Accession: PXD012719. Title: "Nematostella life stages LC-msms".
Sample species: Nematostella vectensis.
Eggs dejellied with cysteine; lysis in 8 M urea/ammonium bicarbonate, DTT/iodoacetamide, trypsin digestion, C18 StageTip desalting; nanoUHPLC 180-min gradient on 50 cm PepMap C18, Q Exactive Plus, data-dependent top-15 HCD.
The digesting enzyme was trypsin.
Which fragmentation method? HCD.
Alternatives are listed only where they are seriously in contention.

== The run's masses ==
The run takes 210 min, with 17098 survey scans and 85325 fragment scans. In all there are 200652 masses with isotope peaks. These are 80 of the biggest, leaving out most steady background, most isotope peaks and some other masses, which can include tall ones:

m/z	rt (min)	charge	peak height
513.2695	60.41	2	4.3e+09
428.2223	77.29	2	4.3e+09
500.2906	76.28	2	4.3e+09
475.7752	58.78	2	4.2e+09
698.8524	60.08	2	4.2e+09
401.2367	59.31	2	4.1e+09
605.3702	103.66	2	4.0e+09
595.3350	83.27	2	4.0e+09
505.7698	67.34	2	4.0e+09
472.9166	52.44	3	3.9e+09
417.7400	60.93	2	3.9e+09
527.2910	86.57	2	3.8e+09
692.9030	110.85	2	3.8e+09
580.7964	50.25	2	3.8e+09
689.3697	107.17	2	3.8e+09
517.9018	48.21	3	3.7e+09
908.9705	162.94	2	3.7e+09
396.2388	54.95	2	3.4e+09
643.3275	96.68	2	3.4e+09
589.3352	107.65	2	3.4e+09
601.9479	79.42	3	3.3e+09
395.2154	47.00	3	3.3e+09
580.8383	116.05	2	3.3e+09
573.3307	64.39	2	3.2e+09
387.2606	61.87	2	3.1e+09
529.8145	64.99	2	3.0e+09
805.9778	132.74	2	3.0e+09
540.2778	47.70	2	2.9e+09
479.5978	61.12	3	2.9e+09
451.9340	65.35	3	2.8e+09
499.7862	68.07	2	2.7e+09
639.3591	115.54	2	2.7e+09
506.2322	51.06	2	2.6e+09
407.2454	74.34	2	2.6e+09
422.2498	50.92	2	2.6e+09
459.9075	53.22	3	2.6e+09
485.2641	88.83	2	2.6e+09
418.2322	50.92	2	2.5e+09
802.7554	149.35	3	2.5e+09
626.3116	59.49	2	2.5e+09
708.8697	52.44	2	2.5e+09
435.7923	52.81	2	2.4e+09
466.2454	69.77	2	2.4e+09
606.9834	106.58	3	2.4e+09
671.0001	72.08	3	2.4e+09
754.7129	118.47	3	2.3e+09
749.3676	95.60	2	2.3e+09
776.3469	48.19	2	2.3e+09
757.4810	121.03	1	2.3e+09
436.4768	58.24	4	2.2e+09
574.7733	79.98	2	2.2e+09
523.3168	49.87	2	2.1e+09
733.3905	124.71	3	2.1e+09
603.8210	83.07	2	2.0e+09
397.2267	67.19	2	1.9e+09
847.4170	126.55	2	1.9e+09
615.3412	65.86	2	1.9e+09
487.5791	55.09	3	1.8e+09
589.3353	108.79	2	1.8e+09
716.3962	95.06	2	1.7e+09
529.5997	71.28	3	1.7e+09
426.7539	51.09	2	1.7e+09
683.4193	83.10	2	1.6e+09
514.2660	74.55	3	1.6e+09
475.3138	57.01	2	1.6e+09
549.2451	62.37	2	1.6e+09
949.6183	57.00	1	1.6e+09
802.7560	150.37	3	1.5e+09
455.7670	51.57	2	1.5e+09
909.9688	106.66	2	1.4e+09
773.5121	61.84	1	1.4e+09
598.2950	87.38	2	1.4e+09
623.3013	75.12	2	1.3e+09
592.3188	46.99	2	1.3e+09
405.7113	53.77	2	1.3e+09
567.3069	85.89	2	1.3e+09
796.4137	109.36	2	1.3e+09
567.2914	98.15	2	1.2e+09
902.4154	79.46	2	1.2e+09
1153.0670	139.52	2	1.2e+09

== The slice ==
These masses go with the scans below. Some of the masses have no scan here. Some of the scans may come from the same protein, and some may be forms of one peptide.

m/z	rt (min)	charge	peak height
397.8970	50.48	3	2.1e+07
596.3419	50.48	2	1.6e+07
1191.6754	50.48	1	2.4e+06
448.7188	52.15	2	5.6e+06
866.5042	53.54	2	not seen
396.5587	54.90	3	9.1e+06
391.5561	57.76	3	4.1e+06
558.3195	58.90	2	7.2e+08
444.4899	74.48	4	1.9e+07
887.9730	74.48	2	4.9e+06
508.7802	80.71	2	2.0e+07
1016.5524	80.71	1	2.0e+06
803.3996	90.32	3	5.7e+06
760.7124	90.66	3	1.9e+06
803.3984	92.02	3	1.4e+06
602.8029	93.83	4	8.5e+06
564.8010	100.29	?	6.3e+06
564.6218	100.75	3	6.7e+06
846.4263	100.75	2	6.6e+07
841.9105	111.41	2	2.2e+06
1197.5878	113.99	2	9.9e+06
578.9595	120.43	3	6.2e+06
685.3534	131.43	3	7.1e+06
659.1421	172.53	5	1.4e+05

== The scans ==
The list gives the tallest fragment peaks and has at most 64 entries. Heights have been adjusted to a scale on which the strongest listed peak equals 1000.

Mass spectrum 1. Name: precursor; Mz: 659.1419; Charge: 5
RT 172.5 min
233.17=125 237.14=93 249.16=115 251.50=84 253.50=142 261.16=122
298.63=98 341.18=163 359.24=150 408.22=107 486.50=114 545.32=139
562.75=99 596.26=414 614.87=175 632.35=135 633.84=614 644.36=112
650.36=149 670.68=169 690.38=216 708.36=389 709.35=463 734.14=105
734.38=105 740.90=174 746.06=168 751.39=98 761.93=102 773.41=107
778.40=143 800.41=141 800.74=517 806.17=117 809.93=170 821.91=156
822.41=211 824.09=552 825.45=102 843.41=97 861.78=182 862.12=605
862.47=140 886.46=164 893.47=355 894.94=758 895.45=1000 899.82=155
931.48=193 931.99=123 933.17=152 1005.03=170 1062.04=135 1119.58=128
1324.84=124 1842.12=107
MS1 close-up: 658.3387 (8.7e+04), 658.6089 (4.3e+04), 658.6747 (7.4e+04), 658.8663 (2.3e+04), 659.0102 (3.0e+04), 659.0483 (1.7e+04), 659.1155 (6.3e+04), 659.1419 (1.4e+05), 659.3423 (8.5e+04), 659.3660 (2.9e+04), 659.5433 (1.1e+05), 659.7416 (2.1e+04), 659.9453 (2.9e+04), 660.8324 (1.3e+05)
Assignments: {"y3 +ALR": 359.24, "y4 +W": 545.32, "y10^2": 614.87, "y13^2 +C[+57.0215]TE": 809.93, "y15^2 +DK": 931.48, "y16^2 +F": 1005.03, "y17^2 +N": 1062.04, "y17^3": 708.36, "y18^3 +L": 746.06, "y19^3 +Y": 800.41, "y20^3 +A": 824.09, "y21^3 +L": 861.78, "b5": 596.26, "b5^2": 298.63, "b6 +I": 709.35, "b8 +LA": 893.47, "b19^3": 778.40}
Top hit: AC[+57.0215]QHVILAYLNFDKC[+57.0215]TELRVESVWALR [0.99]

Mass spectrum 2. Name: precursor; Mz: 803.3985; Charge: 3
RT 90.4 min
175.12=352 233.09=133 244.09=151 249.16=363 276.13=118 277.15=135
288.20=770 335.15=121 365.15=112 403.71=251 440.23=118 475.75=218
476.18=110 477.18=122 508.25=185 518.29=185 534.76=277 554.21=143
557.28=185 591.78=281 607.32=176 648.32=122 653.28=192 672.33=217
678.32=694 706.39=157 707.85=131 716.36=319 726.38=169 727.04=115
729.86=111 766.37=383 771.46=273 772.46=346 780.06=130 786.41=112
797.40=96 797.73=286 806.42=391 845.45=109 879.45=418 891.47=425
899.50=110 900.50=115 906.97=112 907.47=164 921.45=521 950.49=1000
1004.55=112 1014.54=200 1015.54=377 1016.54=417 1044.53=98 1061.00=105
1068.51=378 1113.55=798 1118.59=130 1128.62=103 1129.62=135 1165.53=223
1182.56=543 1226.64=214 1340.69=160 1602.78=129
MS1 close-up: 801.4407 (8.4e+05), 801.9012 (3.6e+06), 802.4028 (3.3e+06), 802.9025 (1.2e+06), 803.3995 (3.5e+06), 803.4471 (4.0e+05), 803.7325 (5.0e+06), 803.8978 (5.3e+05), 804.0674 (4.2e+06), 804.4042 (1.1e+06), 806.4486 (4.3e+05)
Assignments: {"y1 +R": 175.12, "y2 +L": 288.20, "y4 +TE": 518.29, "y5 +C[+57.0215]": 678.32, "y6 +K": 806.42, "y6^2": 403.71, "y7 +D": 921.45, "y8 +F": 1068.51, "y8^2": 534.76, "y9 +N": 1182.56, "y9^2": 591.78, "y10^2 +L": 648.32, "y11^2 +Y": 729.86, "y17^3": 726.38, "b4": 554.21, "b5 +V": 653.28, "b6 +I": 766.37, "b7 +L": 879.45, "b7^2": 440.23, "b8 +A": 950.49, "b8^2": 475.75, "b9 +Y": 1113.55, "b9^2": 557.28, "b10 +L": 1226.64, "b11 +N": 1340.69, "b13 +FD": 1602.78, "b17^2": 1061.00, "y9-NH3": 1165.53, "parent-H2O^3": 797.40, "parent-NH3^3": 797.73, "internal-YL-CO": 249.16, "internal-YL": 277.15}
Top hit: AC[+57.0215]QH[+57.0215]VILAYLNFDKC[+57.0215]TELR [0.70]

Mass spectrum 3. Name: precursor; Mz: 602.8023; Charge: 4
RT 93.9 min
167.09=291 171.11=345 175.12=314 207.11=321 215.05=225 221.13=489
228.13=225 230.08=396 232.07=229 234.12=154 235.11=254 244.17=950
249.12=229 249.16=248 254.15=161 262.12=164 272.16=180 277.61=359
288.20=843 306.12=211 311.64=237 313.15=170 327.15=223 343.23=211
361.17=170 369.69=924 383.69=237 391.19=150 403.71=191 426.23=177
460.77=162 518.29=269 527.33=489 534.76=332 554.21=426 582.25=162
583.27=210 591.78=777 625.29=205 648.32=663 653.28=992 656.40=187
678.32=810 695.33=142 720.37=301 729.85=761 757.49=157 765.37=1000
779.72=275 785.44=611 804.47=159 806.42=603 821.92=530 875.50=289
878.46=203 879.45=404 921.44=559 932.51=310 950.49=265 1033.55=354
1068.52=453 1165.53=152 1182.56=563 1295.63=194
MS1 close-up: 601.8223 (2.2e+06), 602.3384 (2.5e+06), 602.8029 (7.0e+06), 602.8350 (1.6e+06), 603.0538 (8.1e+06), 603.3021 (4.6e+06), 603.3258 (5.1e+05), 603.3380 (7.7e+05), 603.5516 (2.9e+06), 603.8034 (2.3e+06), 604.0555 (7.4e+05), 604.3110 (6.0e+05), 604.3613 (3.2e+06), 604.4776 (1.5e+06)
Assignments: {"y1 +R": 175.12, "y2 +L": 288.20, "y4 +TE": 518.29, "y5 +C[+57.0215]": 678.32, "y6 +K": 806.42, "y6^2": 403.71, "y7 +D": 921.44, "y8 +F": 1068.52, "y8^2": 534.76, "y9 +N": 1182.56, "y9^2": 591.78, "y10 +L": 1295.63, "y10^2": 648.32, "y11^2 +Y": 729.85, "y12^2 +A": 765.37, "y13^2 +L": 821.92, "y14^2 +I": 878.46, "y18^3": 779.72, "b2 +AC[+57.0215]": 232.07, "b4 +QH[+57.0215]": 554.21, "b4^2": 277.61, "b5 +V": 653.28, "b5^2": 327.15, "b6^2 +I": 383.69, "b7 +L": 879.45, "b8 +A": 950.49, "y9-NH3": 1165.53, "y9-NH3^2": 583.27, "a5": 625.29, "internal-AY-CO": 207.11, "internal-LN": 228.13, "internal-NF-CO": 234.12, "internal-AY": 235.11, "internal-NF": 262.12, "internal-YLN": 391.19, "internal-C[+57.0215]QH[+57.0215]V": 582.25}
Top hit: AC[+57.0215]QH[+57.0215]VILAYLNFDKC[+57.0215]TELR [0.70]

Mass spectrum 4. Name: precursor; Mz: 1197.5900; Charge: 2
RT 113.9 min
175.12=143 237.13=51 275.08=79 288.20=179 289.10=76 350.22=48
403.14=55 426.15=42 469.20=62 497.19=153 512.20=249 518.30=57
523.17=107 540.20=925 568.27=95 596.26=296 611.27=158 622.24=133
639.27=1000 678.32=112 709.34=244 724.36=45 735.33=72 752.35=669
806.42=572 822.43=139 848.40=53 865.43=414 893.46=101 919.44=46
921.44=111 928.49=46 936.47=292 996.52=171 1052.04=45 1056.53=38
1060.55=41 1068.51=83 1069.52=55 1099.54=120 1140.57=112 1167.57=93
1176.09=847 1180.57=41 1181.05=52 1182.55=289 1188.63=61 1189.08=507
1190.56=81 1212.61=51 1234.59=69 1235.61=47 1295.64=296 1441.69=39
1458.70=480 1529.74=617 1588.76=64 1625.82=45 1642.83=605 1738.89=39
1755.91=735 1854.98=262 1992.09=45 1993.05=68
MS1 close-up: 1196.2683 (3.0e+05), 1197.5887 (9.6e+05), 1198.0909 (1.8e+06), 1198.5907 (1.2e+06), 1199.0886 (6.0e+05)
Assignments: {"y1 +R": 175.12, "y2 +L": 288.20, "y4 +TE": 518.30, "y5 +C[+57.0215]": 678.32, "y6 +K": 806.42, "y7 +D": 921.44, "y8 +F": 1068.51, "y9 +N": 1182.55, "y10 +L": 1295.64, "y11 +Y": 1458.70, "y12 +A": 1529.74, "y13 +L": 1642.83, "y14 +I": 1755.91, "y15 +V": 1854.98, "y16^2 +H": 996.52, "y17^2 +Q": 1060.55, "y18^2 +C[+57.0215]": 1140.57, "b2 +[+43.0058]-AC[+57.0215]": 275.08, "b3 +Q": 403.14, "b4 +H": 540.20, "b5 +V": 639.27, "b6 +I": 752.35, "b7 +L": 865.43, "b8 +A": 936.47, "b9 +Y": 1099.54, "b10 +L": 1212.61, "b13 +NFD": 1588.76, "y14-NH3": 1738.89, "y17-NH3^2": 1052.04, "b4-NH3": 523.17, "b5-NH3": 622.24, "b6-NH3": 735.33, "b7-NH3": 848.40, "b8-NH3": 919.44, "a4": 512.20, "a5": 611.27, "a6": 724.36, "parent-NH3^2": 1189.08, "internal-HV": 237.13, "internal-C[+57.0215]Q": 289.10, "internal-HVI": 350.22, "internal-C[+57.0215]QH": 426.15}
Top hit: [+43.0058]-AC[+57.0215]QHVILAYLNFDKC[+57.0215]TELR [0.90]

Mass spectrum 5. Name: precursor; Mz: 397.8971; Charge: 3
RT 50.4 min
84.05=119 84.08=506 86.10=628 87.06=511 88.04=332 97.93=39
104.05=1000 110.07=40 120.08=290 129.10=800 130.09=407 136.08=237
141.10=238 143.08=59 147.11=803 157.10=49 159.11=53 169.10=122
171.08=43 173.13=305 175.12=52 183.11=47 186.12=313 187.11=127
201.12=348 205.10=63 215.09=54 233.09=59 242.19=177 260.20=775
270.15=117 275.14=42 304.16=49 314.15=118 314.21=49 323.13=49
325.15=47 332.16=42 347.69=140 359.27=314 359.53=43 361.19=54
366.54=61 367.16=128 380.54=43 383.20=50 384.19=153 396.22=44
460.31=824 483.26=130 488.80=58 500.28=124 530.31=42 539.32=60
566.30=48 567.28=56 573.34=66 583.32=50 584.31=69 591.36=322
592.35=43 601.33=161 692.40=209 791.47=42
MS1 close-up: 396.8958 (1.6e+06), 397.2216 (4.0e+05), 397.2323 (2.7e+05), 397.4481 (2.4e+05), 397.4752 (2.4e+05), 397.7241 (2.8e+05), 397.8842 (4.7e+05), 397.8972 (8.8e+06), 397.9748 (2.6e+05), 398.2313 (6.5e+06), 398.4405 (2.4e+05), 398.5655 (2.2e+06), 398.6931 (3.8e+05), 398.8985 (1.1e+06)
Assignments: {"y1 +K": 147.11, "y2 +L": 260.20, "y3 +V": 359.27, "y4 +T": 460.31, "y5 +M": 591.36, "y6 +T": 692.40, "y7 +V": 791.47, "y8^2 +K[+57.0215]": 488.80, "y9^2 +T": 539.32, "b4": 500.28, "b5 +T": 601.33, "y1-H2O": 129.10, "y1-NH3": 130.09, "y2-H2O": 242.19, "y5-H2O": 573.34, "y9-H2O^2": 530.31, "b3-H2O": 383.20, "b3-NH3": 384.19, "b4-NH3": 483.26, "b5-H2O": 583.32, "b5-NH3": 584.31, "a1": 87.06, "internal-VT-CO": 173.13, "internal-VT-H2O": 183.11, "internal-VT": 201.12, "internal-TM-CO": 205.10, "internal-TM-H2O": 215.09, "internal-TM": 233.09, "internal-VTM-H2O": 314.15, "internal-TVL": 314.21, "internal-VTM": 332.16, "immonium K-NH3": 84.08, "immonium L/I": 86.10, "immonium M": 104.05}
Top hit: NTK[+57.0215]VTMTVLK [0.75]; or [+57.0215]-NTKVTMTVLK [0.15]
The doubt is over which residue is modified.

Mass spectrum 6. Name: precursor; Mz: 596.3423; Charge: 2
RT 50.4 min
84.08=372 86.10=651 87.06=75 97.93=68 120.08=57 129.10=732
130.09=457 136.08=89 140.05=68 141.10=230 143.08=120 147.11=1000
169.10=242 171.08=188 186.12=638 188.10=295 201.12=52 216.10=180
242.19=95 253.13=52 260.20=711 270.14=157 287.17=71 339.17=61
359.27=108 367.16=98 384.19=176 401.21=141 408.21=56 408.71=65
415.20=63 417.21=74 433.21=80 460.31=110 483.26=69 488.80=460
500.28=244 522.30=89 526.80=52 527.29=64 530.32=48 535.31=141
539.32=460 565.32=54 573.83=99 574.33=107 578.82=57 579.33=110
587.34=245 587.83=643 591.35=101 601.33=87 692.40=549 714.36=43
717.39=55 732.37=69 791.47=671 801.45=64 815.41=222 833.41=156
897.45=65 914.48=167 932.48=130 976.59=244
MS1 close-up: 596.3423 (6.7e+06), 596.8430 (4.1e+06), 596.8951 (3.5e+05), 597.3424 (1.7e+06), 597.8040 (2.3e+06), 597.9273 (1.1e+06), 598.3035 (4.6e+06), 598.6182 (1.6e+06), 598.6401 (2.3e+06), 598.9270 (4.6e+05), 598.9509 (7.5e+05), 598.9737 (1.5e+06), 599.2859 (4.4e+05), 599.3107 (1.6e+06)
Assignments: {"y1 +K": 147.11, "y2 +L": 260.20, "y3 +V": 359.27, "y4 +T": 460.31, "y5 +M": 591.35, "y6 +T": 692.40, "y7 +V": 791.47, "y8 +K[+57.0215]": 976.59, "y8^2": 488.80, "y9^2 +T": 539.32, "b2 +NT": 216.10, "b3 +K[+57.0215]": 401.21, "b4 +V": 500.28, "b5 +T": 601.33, "b6 +M": 732.37, "b7 +T": 833.41, "b7^2": 417.21, "b8 +V": 932.48, "y1-H2O": 129.10, "y1-NH3": 130.09, "y2-H2O": 242.19, "y5-NH3": 574.33, "y5-H2O^2": 287.17, "y9-H2O^2": 530.32, "b3-NH3": 384.19, "b4-NH3": 483.26, "b6-H2O": 714.36, "b7-H2O": 815.41, "b7-H2O^2": 408.21, "b8-H2O": 914.48, "a1": 87.06, "a2": 188.10, "parent-H2O^2": 587.34, "parent-NH3^2": 587.83, "internal-VT": 201.12, "internal-VTMT": 433.21, "immonium K-NH3": 84.08, "immonium L/I": 86.10}
Top hit: NTK[+57.0215]VTMTVLK [0.90]

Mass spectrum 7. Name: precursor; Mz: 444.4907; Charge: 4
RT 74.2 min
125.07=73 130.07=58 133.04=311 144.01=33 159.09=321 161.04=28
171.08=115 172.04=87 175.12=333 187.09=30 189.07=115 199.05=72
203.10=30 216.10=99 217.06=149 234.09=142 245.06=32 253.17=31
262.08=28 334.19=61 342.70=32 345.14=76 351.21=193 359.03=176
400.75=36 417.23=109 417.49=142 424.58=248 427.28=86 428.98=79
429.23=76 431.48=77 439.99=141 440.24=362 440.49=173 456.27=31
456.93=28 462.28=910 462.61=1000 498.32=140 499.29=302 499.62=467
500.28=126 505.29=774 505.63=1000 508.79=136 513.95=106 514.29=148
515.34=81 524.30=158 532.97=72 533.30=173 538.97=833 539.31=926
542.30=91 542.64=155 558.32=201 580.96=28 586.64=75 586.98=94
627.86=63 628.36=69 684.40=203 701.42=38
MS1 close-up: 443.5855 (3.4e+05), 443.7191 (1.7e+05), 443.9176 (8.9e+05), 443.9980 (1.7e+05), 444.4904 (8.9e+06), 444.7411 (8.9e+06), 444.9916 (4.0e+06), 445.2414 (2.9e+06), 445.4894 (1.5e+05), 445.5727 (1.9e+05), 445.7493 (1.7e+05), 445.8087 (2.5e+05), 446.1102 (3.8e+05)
Assignments: {"y1 +R": 175.12, "y4 +ALR": 515.34, "y5 +W": 701.42, "y5^2": 351.21, "y6^2 +V": 400.75, "y8^2 +ES": 508.79, "y9^2 +V": 558.32, "y10^3 +R": 424.58, "y11^3 +L": 462.28, "y12^3 +E": 505.29, "y13^3 +T": 538.97, "b2 +C[+57.0215]T": 262.08, "y3-NH3": 427.28, "y4-NH3": 498.32, "y5-NH3": 684.40, "y5-NH3^2": 342.70, "y10-NH3^2": 627.86, "a1": 133.04, "a2": 234.09, "parent-H2O^4": 439.99, "internal-TELR": 500.28, "immonium W": 159.09, "y11^3 M+1": 462.61, "y12^3 M+1": 505.63, "y13^3 M+1": 539.31, "y10-NH3^2 M+1": 628.36}
Top hit: C[+57.0215]TELRVESVWALRR [0.99]

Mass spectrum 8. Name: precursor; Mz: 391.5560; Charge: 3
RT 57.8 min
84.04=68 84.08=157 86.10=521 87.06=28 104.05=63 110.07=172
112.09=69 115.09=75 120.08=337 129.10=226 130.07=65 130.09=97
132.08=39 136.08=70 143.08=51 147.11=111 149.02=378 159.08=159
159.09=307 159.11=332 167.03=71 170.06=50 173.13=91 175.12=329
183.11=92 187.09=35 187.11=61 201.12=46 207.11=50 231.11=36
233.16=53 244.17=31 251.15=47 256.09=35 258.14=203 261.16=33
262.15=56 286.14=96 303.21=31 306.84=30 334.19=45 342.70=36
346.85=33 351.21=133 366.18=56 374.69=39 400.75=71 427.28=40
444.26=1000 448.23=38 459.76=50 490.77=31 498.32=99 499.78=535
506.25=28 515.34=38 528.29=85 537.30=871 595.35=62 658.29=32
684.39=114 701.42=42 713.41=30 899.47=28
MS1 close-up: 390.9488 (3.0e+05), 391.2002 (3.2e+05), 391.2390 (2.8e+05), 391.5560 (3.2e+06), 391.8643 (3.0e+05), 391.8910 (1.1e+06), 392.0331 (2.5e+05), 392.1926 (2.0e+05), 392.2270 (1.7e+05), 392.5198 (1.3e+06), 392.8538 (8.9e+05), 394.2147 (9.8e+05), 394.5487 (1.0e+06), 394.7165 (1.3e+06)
Relative to scan 7, the neutral mass is about 602.29 Da lighter. The peaks in common include scan 7's y1, y4, y5, y5^2 and y6^2.
Assignments: {"y1 +R": 175.12, "y4 +ALR": 515.34, "y5 +W": 701.42, "y5^2": 351.21, "y6^2 +V": 400.75, "y7^2 +S": 444.26, "y8^2 +E[+57.0215]": 537.30, "b2 +VE[+57.0215]": 286.14, "b8^2": 499.78, "y3-NH3": 427.28, "y4-NH3": 498.32, "y5-NH3": 684.39, "y5-NH3^2": 342.70, "y8-H2O^2": 528.29, "b8-H2O^2": 490.77, "a2": 258.14, "internal-SV-CO": 159.11, "internal-SV": 187.11, "immonium L/I": 86.10, "immonium R-NH3": 112.09, "immonium W": 159.09}
Top hit: VE[+57.0215]SVWALRR [0.85]

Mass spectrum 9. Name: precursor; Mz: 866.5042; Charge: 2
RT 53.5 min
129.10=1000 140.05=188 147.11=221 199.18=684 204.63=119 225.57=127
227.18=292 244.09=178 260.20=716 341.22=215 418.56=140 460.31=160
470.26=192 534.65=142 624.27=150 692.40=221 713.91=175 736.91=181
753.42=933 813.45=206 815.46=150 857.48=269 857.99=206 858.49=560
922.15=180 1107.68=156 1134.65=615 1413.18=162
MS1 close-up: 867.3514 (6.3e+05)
Compared with scan 6, this peptide measures about 540.32 Da heavier. Recurring here: scan 6's y1, y2, y4 and y6.
Assignments: {"y1 +K": 147.11, "y2 +L": 260.20, "y4 +TV": 460.31, "y6 +TM": 692.40, "y10": 1134.65, "y13^2 +NEK": 753.42, "b2 +LI": 227.18, "b3 +N": 341.22, "b4 +E": 470.26, "b7 +KNT": 813.45, "b13^2": 736.91, "y1-H2O": 129.10, "a2": 199.18, "parent-NH3^2": 857.99, "internal-NE": 244.09}
Top hit: LINEKNTKVTMTVLK [0.99]

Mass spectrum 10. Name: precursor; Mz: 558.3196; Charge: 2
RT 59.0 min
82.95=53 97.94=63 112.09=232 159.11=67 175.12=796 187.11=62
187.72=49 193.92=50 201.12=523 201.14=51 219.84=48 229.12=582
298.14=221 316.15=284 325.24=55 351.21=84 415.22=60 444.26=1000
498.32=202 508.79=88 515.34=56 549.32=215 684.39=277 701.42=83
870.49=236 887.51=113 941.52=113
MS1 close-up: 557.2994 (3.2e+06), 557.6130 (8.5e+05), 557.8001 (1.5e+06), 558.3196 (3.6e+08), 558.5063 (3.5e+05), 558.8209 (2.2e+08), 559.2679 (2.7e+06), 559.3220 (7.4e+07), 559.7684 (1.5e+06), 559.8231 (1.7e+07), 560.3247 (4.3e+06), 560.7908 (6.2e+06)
Compared with scan 8, the neutral mass is about 57.02 Da lighter. Shared peaks include scan 8's y1, y4, y5, y5^2 and y7^2. Shifted by that mass, divided by the ion's charge: scan 8's b2 to 229.12, y8^2 to 508.79.
Assignments: {"y1 +R": 175.12, "y4 +ALR": 515.34, "y5 +W": 701.42, "y5^2": 351.21, "y7 +SV": 887.51, "y7^2": 444.26, "y8^2 +E": 508.79, "b2 +VE": 229.12, "b3 +S": 316.15, "b4 +V": 415.22, "b8": 941.52, "y4-NH3": 498.32, "y5-NH3": 684.39, "y7-NH3": 870.49, "b3-H2O": 298.14, "a2": 201.12, "parent-H2O^2": 549.32, "internal-SV-CO": 159.11, "internal-SV": 187.11, "immonium R-NH3": 112.09}
Top hit: VESVWALRR [0.99]

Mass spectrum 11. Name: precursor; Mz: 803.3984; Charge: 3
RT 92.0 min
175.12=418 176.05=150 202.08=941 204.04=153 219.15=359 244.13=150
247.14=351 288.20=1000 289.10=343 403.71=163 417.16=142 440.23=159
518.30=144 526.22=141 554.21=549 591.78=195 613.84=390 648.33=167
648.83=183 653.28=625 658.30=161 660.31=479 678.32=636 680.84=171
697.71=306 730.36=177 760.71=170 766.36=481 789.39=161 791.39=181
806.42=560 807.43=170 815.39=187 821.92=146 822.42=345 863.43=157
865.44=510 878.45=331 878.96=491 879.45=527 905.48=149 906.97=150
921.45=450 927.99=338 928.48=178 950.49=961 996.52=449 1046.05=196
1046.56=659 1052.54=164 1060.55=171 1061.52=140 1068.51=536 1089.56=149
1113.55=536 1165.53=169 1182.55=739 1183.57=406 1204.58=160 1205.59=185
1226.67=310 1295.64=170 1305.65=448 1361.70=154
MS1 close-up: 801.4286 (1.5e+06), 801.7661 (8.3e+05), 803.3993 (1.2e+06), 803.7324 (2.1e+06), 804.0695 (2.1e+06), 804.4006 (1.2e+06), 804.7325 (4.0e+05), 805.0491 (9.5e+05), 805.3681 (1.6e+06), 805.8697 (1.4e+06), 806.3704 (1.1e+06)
Against scan 4, the neutral mass is about 14.01 Da heavier. Recurring here: scan 4's y5, y6, y7, y8, y9, y10, y16^2 and y17^2. Shifted by that mass: that scan's b2 to 289.10, b3 to 417.16, b4 to 554.21, b5 to 653.28, b6 to 766.36.
Assignments: {"y1 +R": 175.12, "y2 +L": 288.20, "y4 +TE": 518.30, "y5 +C[+57.0215]": 678.32, "y6 +K": 806.42, "y6^2": 403.71, "y7 +D": 921.45, "y8 +F": 1068.51, "y9 +N": 1182.55, "y9^2": 591.78, "y10 +L": 1295.64, "y10^2": 648.33, "y13^2 +LAY": 821.92, "y14^2 +I": 878.45, "y15^2 +V": 927.99, "y16^2 +H": 996.52, "y17^2 +Q": 1060.55, "y18^3 +C[+57.0215]": 760.71, "b2 +[+57.0215]-AC[+57.0215]": 289.10, "b3 +Q": 417.16, "b4 +H": 554.21, "b5 +V": 653.28, "b6 +I": 766.36, "b7 +L": 879.45, "b7^2": 440.23, "b8 +A": 950.49, "b9 +Y": 1113.55, "y5-H2O": 660.31, "y6-NH3": 789.39, "y9-NH3": 1165.53, "a4": 526.22, "internal-DK": 244.13, "y10^2 M+1": 648.83, "y14^2 M+1": 878.96}
Top hit: [+57.0215]-AC[+57.0215]QHVILAYLNFDKC[+57.0215]TELR [0.85]

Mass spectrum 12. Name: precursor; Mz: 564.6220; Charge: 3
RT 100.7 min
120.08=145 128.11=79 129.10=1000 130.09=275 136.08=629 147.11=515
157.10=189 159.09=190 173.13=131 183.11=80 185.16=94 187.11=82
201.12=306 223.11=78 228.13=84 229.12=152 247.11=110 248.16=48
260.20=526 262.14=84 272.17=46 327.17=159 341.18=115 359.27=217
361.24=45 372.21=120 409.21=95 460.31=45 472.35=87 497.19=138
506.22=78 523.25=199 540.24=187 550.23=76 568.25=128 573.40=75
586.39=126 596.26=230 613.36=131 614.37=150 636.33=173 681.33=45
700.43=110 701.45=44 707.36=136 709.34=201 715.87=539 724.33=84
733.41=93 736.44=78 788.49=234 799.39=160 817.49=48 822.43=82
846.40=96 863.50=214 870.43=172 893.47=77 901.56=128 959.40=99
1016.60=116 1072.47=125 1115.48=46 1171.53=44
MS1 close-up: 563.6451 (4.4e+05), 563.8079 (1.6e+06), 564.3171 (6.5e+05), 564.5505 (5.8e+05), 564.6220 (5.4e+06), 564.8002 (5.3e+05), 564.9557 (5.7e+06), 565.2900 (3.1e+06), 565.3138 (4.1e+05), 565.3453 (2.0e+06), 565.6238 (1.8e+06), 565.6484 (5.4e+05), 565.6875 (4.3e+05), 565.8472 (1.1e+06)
Relative to scan 1, the neutral mass is about 1599.83 Da lighter. The peaks in common include scan 1's b5, b6 and b8.
Assignments: {"y1 +K": 147.11, "y2 +D": 262.14, "y3 +F": 409.21, "y4 +N": 523.25, "y5 +L": 636.33, "y6 +Y": 799.39, "y7 +A": 870.43, "b4": 497.19, "b5 +V": 596.26, "b6 +I": 709.34, "b7 +L": 822.43, "b8 +A": 893.47, "b12^2": 715.87, "y1-H2O": 129.10, "y1-NH3": 130.09, "y4-NH3": 506.22, "b12-NH3^2": 707.36, "immonium F": 120.08, "immonium Y": 136.08}
Top hit: AC[+57.0215]QHVILAYLNFDK [0.99]

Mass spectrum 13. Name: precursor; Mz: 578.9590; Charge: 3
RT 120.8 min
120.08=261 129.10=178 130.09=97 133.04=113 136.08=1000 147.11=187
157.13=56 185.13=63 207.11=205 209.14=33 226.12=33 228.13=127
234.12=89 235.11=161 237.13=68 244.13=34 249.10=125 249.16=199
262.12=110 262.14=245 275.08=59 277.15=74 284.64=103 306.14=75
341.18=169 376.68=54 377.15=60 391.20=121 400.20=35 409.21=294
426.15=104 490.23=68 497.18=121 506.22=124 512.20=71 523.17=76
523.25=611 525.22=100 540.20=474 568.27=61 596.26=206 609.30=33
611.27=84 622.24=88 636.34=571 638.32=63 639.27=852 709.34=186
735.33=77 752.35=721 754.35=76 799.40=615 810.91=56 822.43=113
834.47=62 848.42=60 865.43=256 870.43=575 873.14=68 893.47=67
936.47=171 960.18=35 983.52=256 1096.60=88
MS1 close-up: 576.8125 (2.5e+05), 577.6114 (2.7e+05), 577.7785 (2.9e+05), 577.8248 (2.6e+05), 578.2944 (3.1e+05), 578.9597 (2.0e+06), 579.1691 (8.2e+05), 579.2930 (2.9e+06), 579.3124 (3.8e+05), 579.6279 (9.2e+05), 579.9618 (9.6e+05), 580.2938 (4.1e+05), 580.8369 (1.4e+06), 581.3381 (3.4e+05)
Against scan 12, the neutral mass is about 43.01 Da heavier. Shared peaks include that scan's y1, y2, y3, y4, y5, y6 and y7. Shifted by that mass: that scan's b4 to 540.20, b5 to 639.27, b6 to 752.35, b7 to 865.43, b8 to 936.47.
Assignments: {"y1 +K": 147.11, "y2 +D": 262.14, "y3 +F": 409.21, "y4 +N": 523.25, "y5 +L": 636.34, "y6 +Y": 799.40, "y6^2": 400.20, "y7 +A": 870.43, "y8 +L": 983.52, "y9 +I": 1096.60, "y13^2": 810.91, "b2 +[+43.0058]-AC[+57.0215]": 275.08, "b4 +QH": 540.20, "b5 +V": 639.27, "b6 +I": 752.35, "b6^2": 376.68, "b7 +L": 865.43, "b8 +A": 936.47, "y1-H2O": 129.10, "y1-NH3": 130.09, "y2-H2O": 244.13, "y3-H2O": 391.20, "y4-NH3": 506.22, "b4-NH3": 523.17, "b5-NH3": 622.24, "b6-NH3": 735.33, "a4": 512.20, "a5": 611.27, "internal-LA-CO": 157.13, "internal-LA": 185.13, "internal-AY-CO": 207.11, "internal-HV-CO": 209.14, "internal-LN": 228.13, "internal-AY": 235.11, "internal-HV": 237.13, "internal-YL-CO": 249.16, "internal-YL": 277.15, "internal-NFD": 377.15, "internal-C[+57.0215]QH": 426.15, "internal-LNFD": 490.23, "immonium F": 120.08, "immonium C(cam)": 133.04, "immonium Y": 136.08}
Top hit: [+43.0058]-AC[+57.0215]QHVILAYLNFDK [0.85]

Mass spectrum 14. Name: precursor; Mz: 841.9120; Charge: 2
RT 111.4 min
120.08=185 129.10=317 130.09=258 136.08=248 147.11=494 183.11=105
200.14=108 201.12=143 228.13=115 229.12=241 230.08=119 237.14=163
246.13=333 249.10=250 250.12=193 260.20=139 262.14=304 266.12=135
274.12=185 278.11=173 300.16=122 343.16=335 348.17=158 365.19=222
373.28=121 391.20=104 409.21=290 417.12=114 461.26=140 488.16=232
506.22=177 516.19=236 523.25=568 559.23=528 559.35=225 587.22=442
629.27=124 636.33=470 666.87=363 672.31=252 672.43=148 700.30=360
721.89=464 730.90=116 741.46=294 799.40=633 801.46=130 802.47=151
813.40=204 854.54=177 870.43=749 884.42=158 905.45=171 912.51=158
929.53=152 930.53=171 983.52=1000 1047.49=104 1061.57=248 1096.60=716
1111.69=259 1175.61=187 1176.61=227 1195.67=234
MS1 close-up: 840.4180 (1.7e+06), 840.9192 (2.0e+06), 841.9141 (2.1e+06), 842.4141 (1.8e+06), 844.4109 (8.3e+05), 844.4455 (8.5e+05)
Relative to scan 12, the neutral mass is about 9.03 Da lighter. Shared peaks include scan 12's y1, y2, y3, y4, y5, y6 and y7. Shifted by that mass: that scan's b4 to 488.16, b5 to 587.22, b6 to 700.30, b7 to 813.40, b8 to 884.42.
Assignments: {"y1 +K": 147.11, "y2 +D": 262.14, "y3 +F": 409.21, "y4 +N": 523.25, "y5 +L": 636.33, "y6 +Y": 799.40, "y7 +A": 870.43, "y8 +L": 983.52, "y9 +I": 1096.60, "y10 +V": 1195.67, "y11^2 +H": 666.87, "y12^2 +Q": 730.90, "b4": 488.16, "b5 +V": 587.22, "b6 +I": 700.30, "b7 +L": 813.40, "b8 +A": 884.42, "b9 +Y": 1047.49, "y1-H2O": 129.10, "y1-NH3": 130.09, "y3-H2O": 391.20, "y4-NH3": 506.22, "y12-H2O^2": 721.89, "a5": 559.23, "a6": 672.31, "internal-LN-CO": 200.14, "internal-LN": 228.13, "internal-HV": 237.14, "internal-QH": 266.12, "internal-QHV": 365.19, "internal-C[+47.9847]QH": 417.12, "internal-C[+47.9847]QHV": 516.19, "immonium F": 120.08, "immonium Y": 136.08}
Top hit: AC[+47.9847]QHVILAYLNFDK [0.90]

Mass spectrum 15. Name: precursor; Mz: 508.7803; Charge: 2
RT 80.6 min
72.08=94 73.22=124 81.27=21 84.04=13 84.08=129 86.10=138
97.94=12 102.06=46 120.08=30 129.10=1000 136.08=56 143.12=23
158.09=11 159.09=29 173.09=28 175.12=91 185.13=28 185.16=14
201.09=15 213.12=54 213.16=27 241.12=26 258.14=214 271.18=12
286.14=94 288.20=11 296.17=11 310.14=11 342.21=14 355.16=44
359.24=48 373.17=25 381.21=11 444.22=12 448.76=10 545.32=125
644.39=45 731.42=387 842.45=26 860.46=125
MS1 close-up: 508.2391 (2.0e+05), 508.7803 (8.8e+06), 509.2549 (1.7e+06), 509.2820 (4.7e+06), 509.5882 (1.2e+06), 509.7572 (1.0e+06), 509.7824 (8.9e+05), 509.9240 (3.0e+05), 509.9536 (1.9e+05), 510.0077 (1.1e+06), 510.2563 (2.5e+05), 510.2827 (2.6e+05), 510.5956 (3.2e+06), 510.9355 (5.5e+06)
Relative to scan 8, this peptide measures about 156.10 Da lighter. The peaks in common include that scan's b2 and y1. Moved by the same mass: scan 8's y4 to 359.24 (y3 here), y5 to 545.32 (y4 here).
Assignments: {"y1 +R": 175.12, "y2 +L": 288.20, "y3 +A": 359.24, "y4 +W": 545.32, "y5 +V": 644.39, "y6 +S": 731.42, "y7 +E": 860.46, "b2 +[+57.0215]-VE": 286.14, "b3 +S": 373.17, "b7": 842.45, "y1-NH3": 158.09, "y2-NH3": 271.18, "y3-NH3": 342.21, "b3-H2O": 355.16, "a1": 129.10, "a2": 258.14, "internal-AL": 185.13, "internal-SVWA": 444.22, "immonium V": 72.08, "immonium E-H2O": 84.04, "immonium L/I": 86.10, "immonium E": 102.06, "immonium W": 159.09}
Top hit: [+57.0215]-VESVWALR [0.85]

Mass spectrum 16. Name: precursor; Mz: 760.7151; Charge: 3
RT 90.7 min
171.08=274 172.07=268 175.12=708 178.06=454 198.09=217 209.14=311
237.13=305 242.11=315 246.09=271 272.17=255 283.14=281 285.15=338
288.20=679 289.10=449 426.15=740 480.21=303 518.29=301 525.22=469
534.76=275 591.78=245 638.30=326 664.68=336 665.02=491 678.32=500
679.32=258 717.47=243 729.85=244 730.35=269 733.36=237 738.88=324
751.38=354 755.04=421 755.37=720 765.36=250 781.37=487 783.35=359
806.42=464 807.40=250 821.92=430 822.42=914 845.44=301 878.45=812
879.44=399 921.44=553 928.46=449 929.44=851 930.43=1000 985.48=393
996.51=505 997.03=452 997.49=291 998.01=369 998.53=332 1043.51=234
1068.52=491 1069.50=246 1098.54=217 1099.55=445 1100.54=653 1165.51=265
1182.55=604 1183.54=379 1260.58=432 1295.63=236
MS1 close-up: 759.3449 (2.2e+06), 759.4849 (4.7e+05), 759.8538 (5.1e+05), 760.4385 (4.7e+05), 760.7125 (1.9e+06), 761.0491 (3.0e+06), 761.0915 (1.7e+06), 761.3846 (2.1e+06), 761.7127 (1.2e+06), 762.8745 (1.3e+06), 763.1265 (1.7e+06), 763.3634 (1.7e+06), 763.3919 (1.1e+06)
Against scan 11, the neutral mass is about 128.05 Da lighter. Recurring here: that scan's y7, y8, y9, y9^2, y10, y13^2, y14^2 and y16^2. Moved by the same mass: scan 11's b4 to 426.15 (b3 here), b5 to 525.22 (b4 here), b6 to 638.30 (b5 here), b8 to 822.42 (b7 here), b9 to 985.48 (b8 here).
Assignments: {"y1 +R": 175.12, "y2 +L": 288.20, "y4 +TE": 518.29, "y5 +C[+57.0215]": 678.32, "y6 +K": 806.42, "y7 +D": 921.44, "y8 +F": 1068.52, "y8^2": 534.76, "y9 +N": 1182.55, "y9^2": 591.78, "y10 +L": 1295.63, "y11^2 +Y": 729.85, "y12^2 +A": 765.36, "y13^2 +L": 821.92, "y14^2 +I": 878.45, "y16^2 +HV": 996.51, "y16^3": 664.68, "b2 +C[+57.0215]Q": 289.10, "b3 +H": 426.15, "b4 +V": 525.22, "b5 +I": 638.30, "b6 +L": 751.38, "b7 +A": 822.42, "b8 +Y": 985.48, "y9-NH3": 1165.51, "parent-NH3^3": 755.04, "internal-HV-CO": 209.14, "internal-HV": 237.13, "y16^3 M+1": 665.02, "y11^2 M+1": 730.35, "parent-NH3^3 M+1": 755.37}
Top hit: C[+57.0215]QHVILAYLNFDKC[+57.0215]TELR [0.99]

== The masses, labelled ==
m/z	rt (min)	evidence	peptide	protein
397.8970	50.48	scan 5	NTK[+57.0215]VTMTVLK (site uncertain)	Vitellogenin (A7S177)
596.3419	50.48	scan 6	NTK[+57.0215]VTMTVLK	Vitellogenin (A7S177)
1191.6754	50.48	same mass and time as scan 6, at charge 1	NTK[+57.0215]VTMTVLK	Vitellogenin (A7S177)
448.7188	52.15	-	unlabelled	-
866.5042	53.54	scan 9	LINEKNTKVTMTVLK	Vitellogenin (A7S177)
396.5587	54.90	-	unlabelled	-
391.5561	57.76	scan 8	VE[+57.0215]SVWALRR	Vitellogenin (A7S177)
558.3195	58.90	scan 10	VESVWALRR	Vitellogenin (A7S177)
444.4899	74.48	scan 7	C[+57.0215]TELRVESVWALRR	Vitellogenin (A7S177)
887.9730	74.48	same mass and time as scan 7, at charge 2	C[+57.0215]TELRVESVWALRR	Vitellogenin (A7S177)
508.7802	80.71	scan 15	[+57.0215]-VESVWALR	Vitellogenin (A7S177)
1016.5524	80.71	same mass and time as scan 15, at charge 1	[+57.0215]-VESVWALR	Vitellogenin (A7S177)
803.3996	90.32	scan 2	AC[+57.0215]QH[+57.0215]VILAYLNFDKC[+57.0215]TELR (uncertain)	Vitellogenin (A7S177), if the peptide is right
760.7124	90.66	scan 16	C[+57.0215]QHVILAYLNFDKC[+57.0215]TELR	Vitellogenin (A7S177)
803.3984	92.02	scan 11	[+57.0215]-AC[+57.0215]QHVILAYLNFDKC[+57.0215]TELR	Vitellogenin (A7S177)
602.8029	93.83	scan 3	AC[+57.0215]QH[+57.0215]VILAYLNFDKC[+57.0215]TELR (uncertain)	Vitellogenin (A7S177), if the peptide is right
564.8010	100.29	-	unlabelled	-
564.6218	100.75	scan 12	AC[+57.0215]QHVILAYLNFDK	Vitellogenin (A7S177)
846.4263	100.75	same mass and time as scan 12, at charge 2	AC[+57.0215]QHVILAYLNFDK	Vitellogenin (A7S177)
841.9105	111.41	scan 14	AC[+47.9847]QHVILAYLNFDK	Vitellogenin (A7S177)
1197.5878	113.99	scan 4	[+43.0058]-AC[+57.0215]QHVILAYLNFDKC[+57.0215]TELR	Vitellogenin (A7S177)
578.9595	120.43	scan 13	[+43.0058]-AC[+57.0215]QHVILAYLNFDK	Vitellogenin (A7S177)
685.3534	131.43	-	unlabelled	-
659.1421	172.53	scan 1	AC[+57.0215]QHVILAYLNFDKC[+57.0215]TELRVESVWALR	Vitellogenin (A7S177)

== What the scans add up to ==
- Scans 1, 4, 5, 6, 7, 8, 9, 10, 11, 12, 13, 14, 15 and 16: 9 peptides of Vitellogenin (NEMVEDRAFT_v1g205229, A7S177). These scans cover residues 577-619 of its 1488 residues. Scans 2 and 3 may belong here too.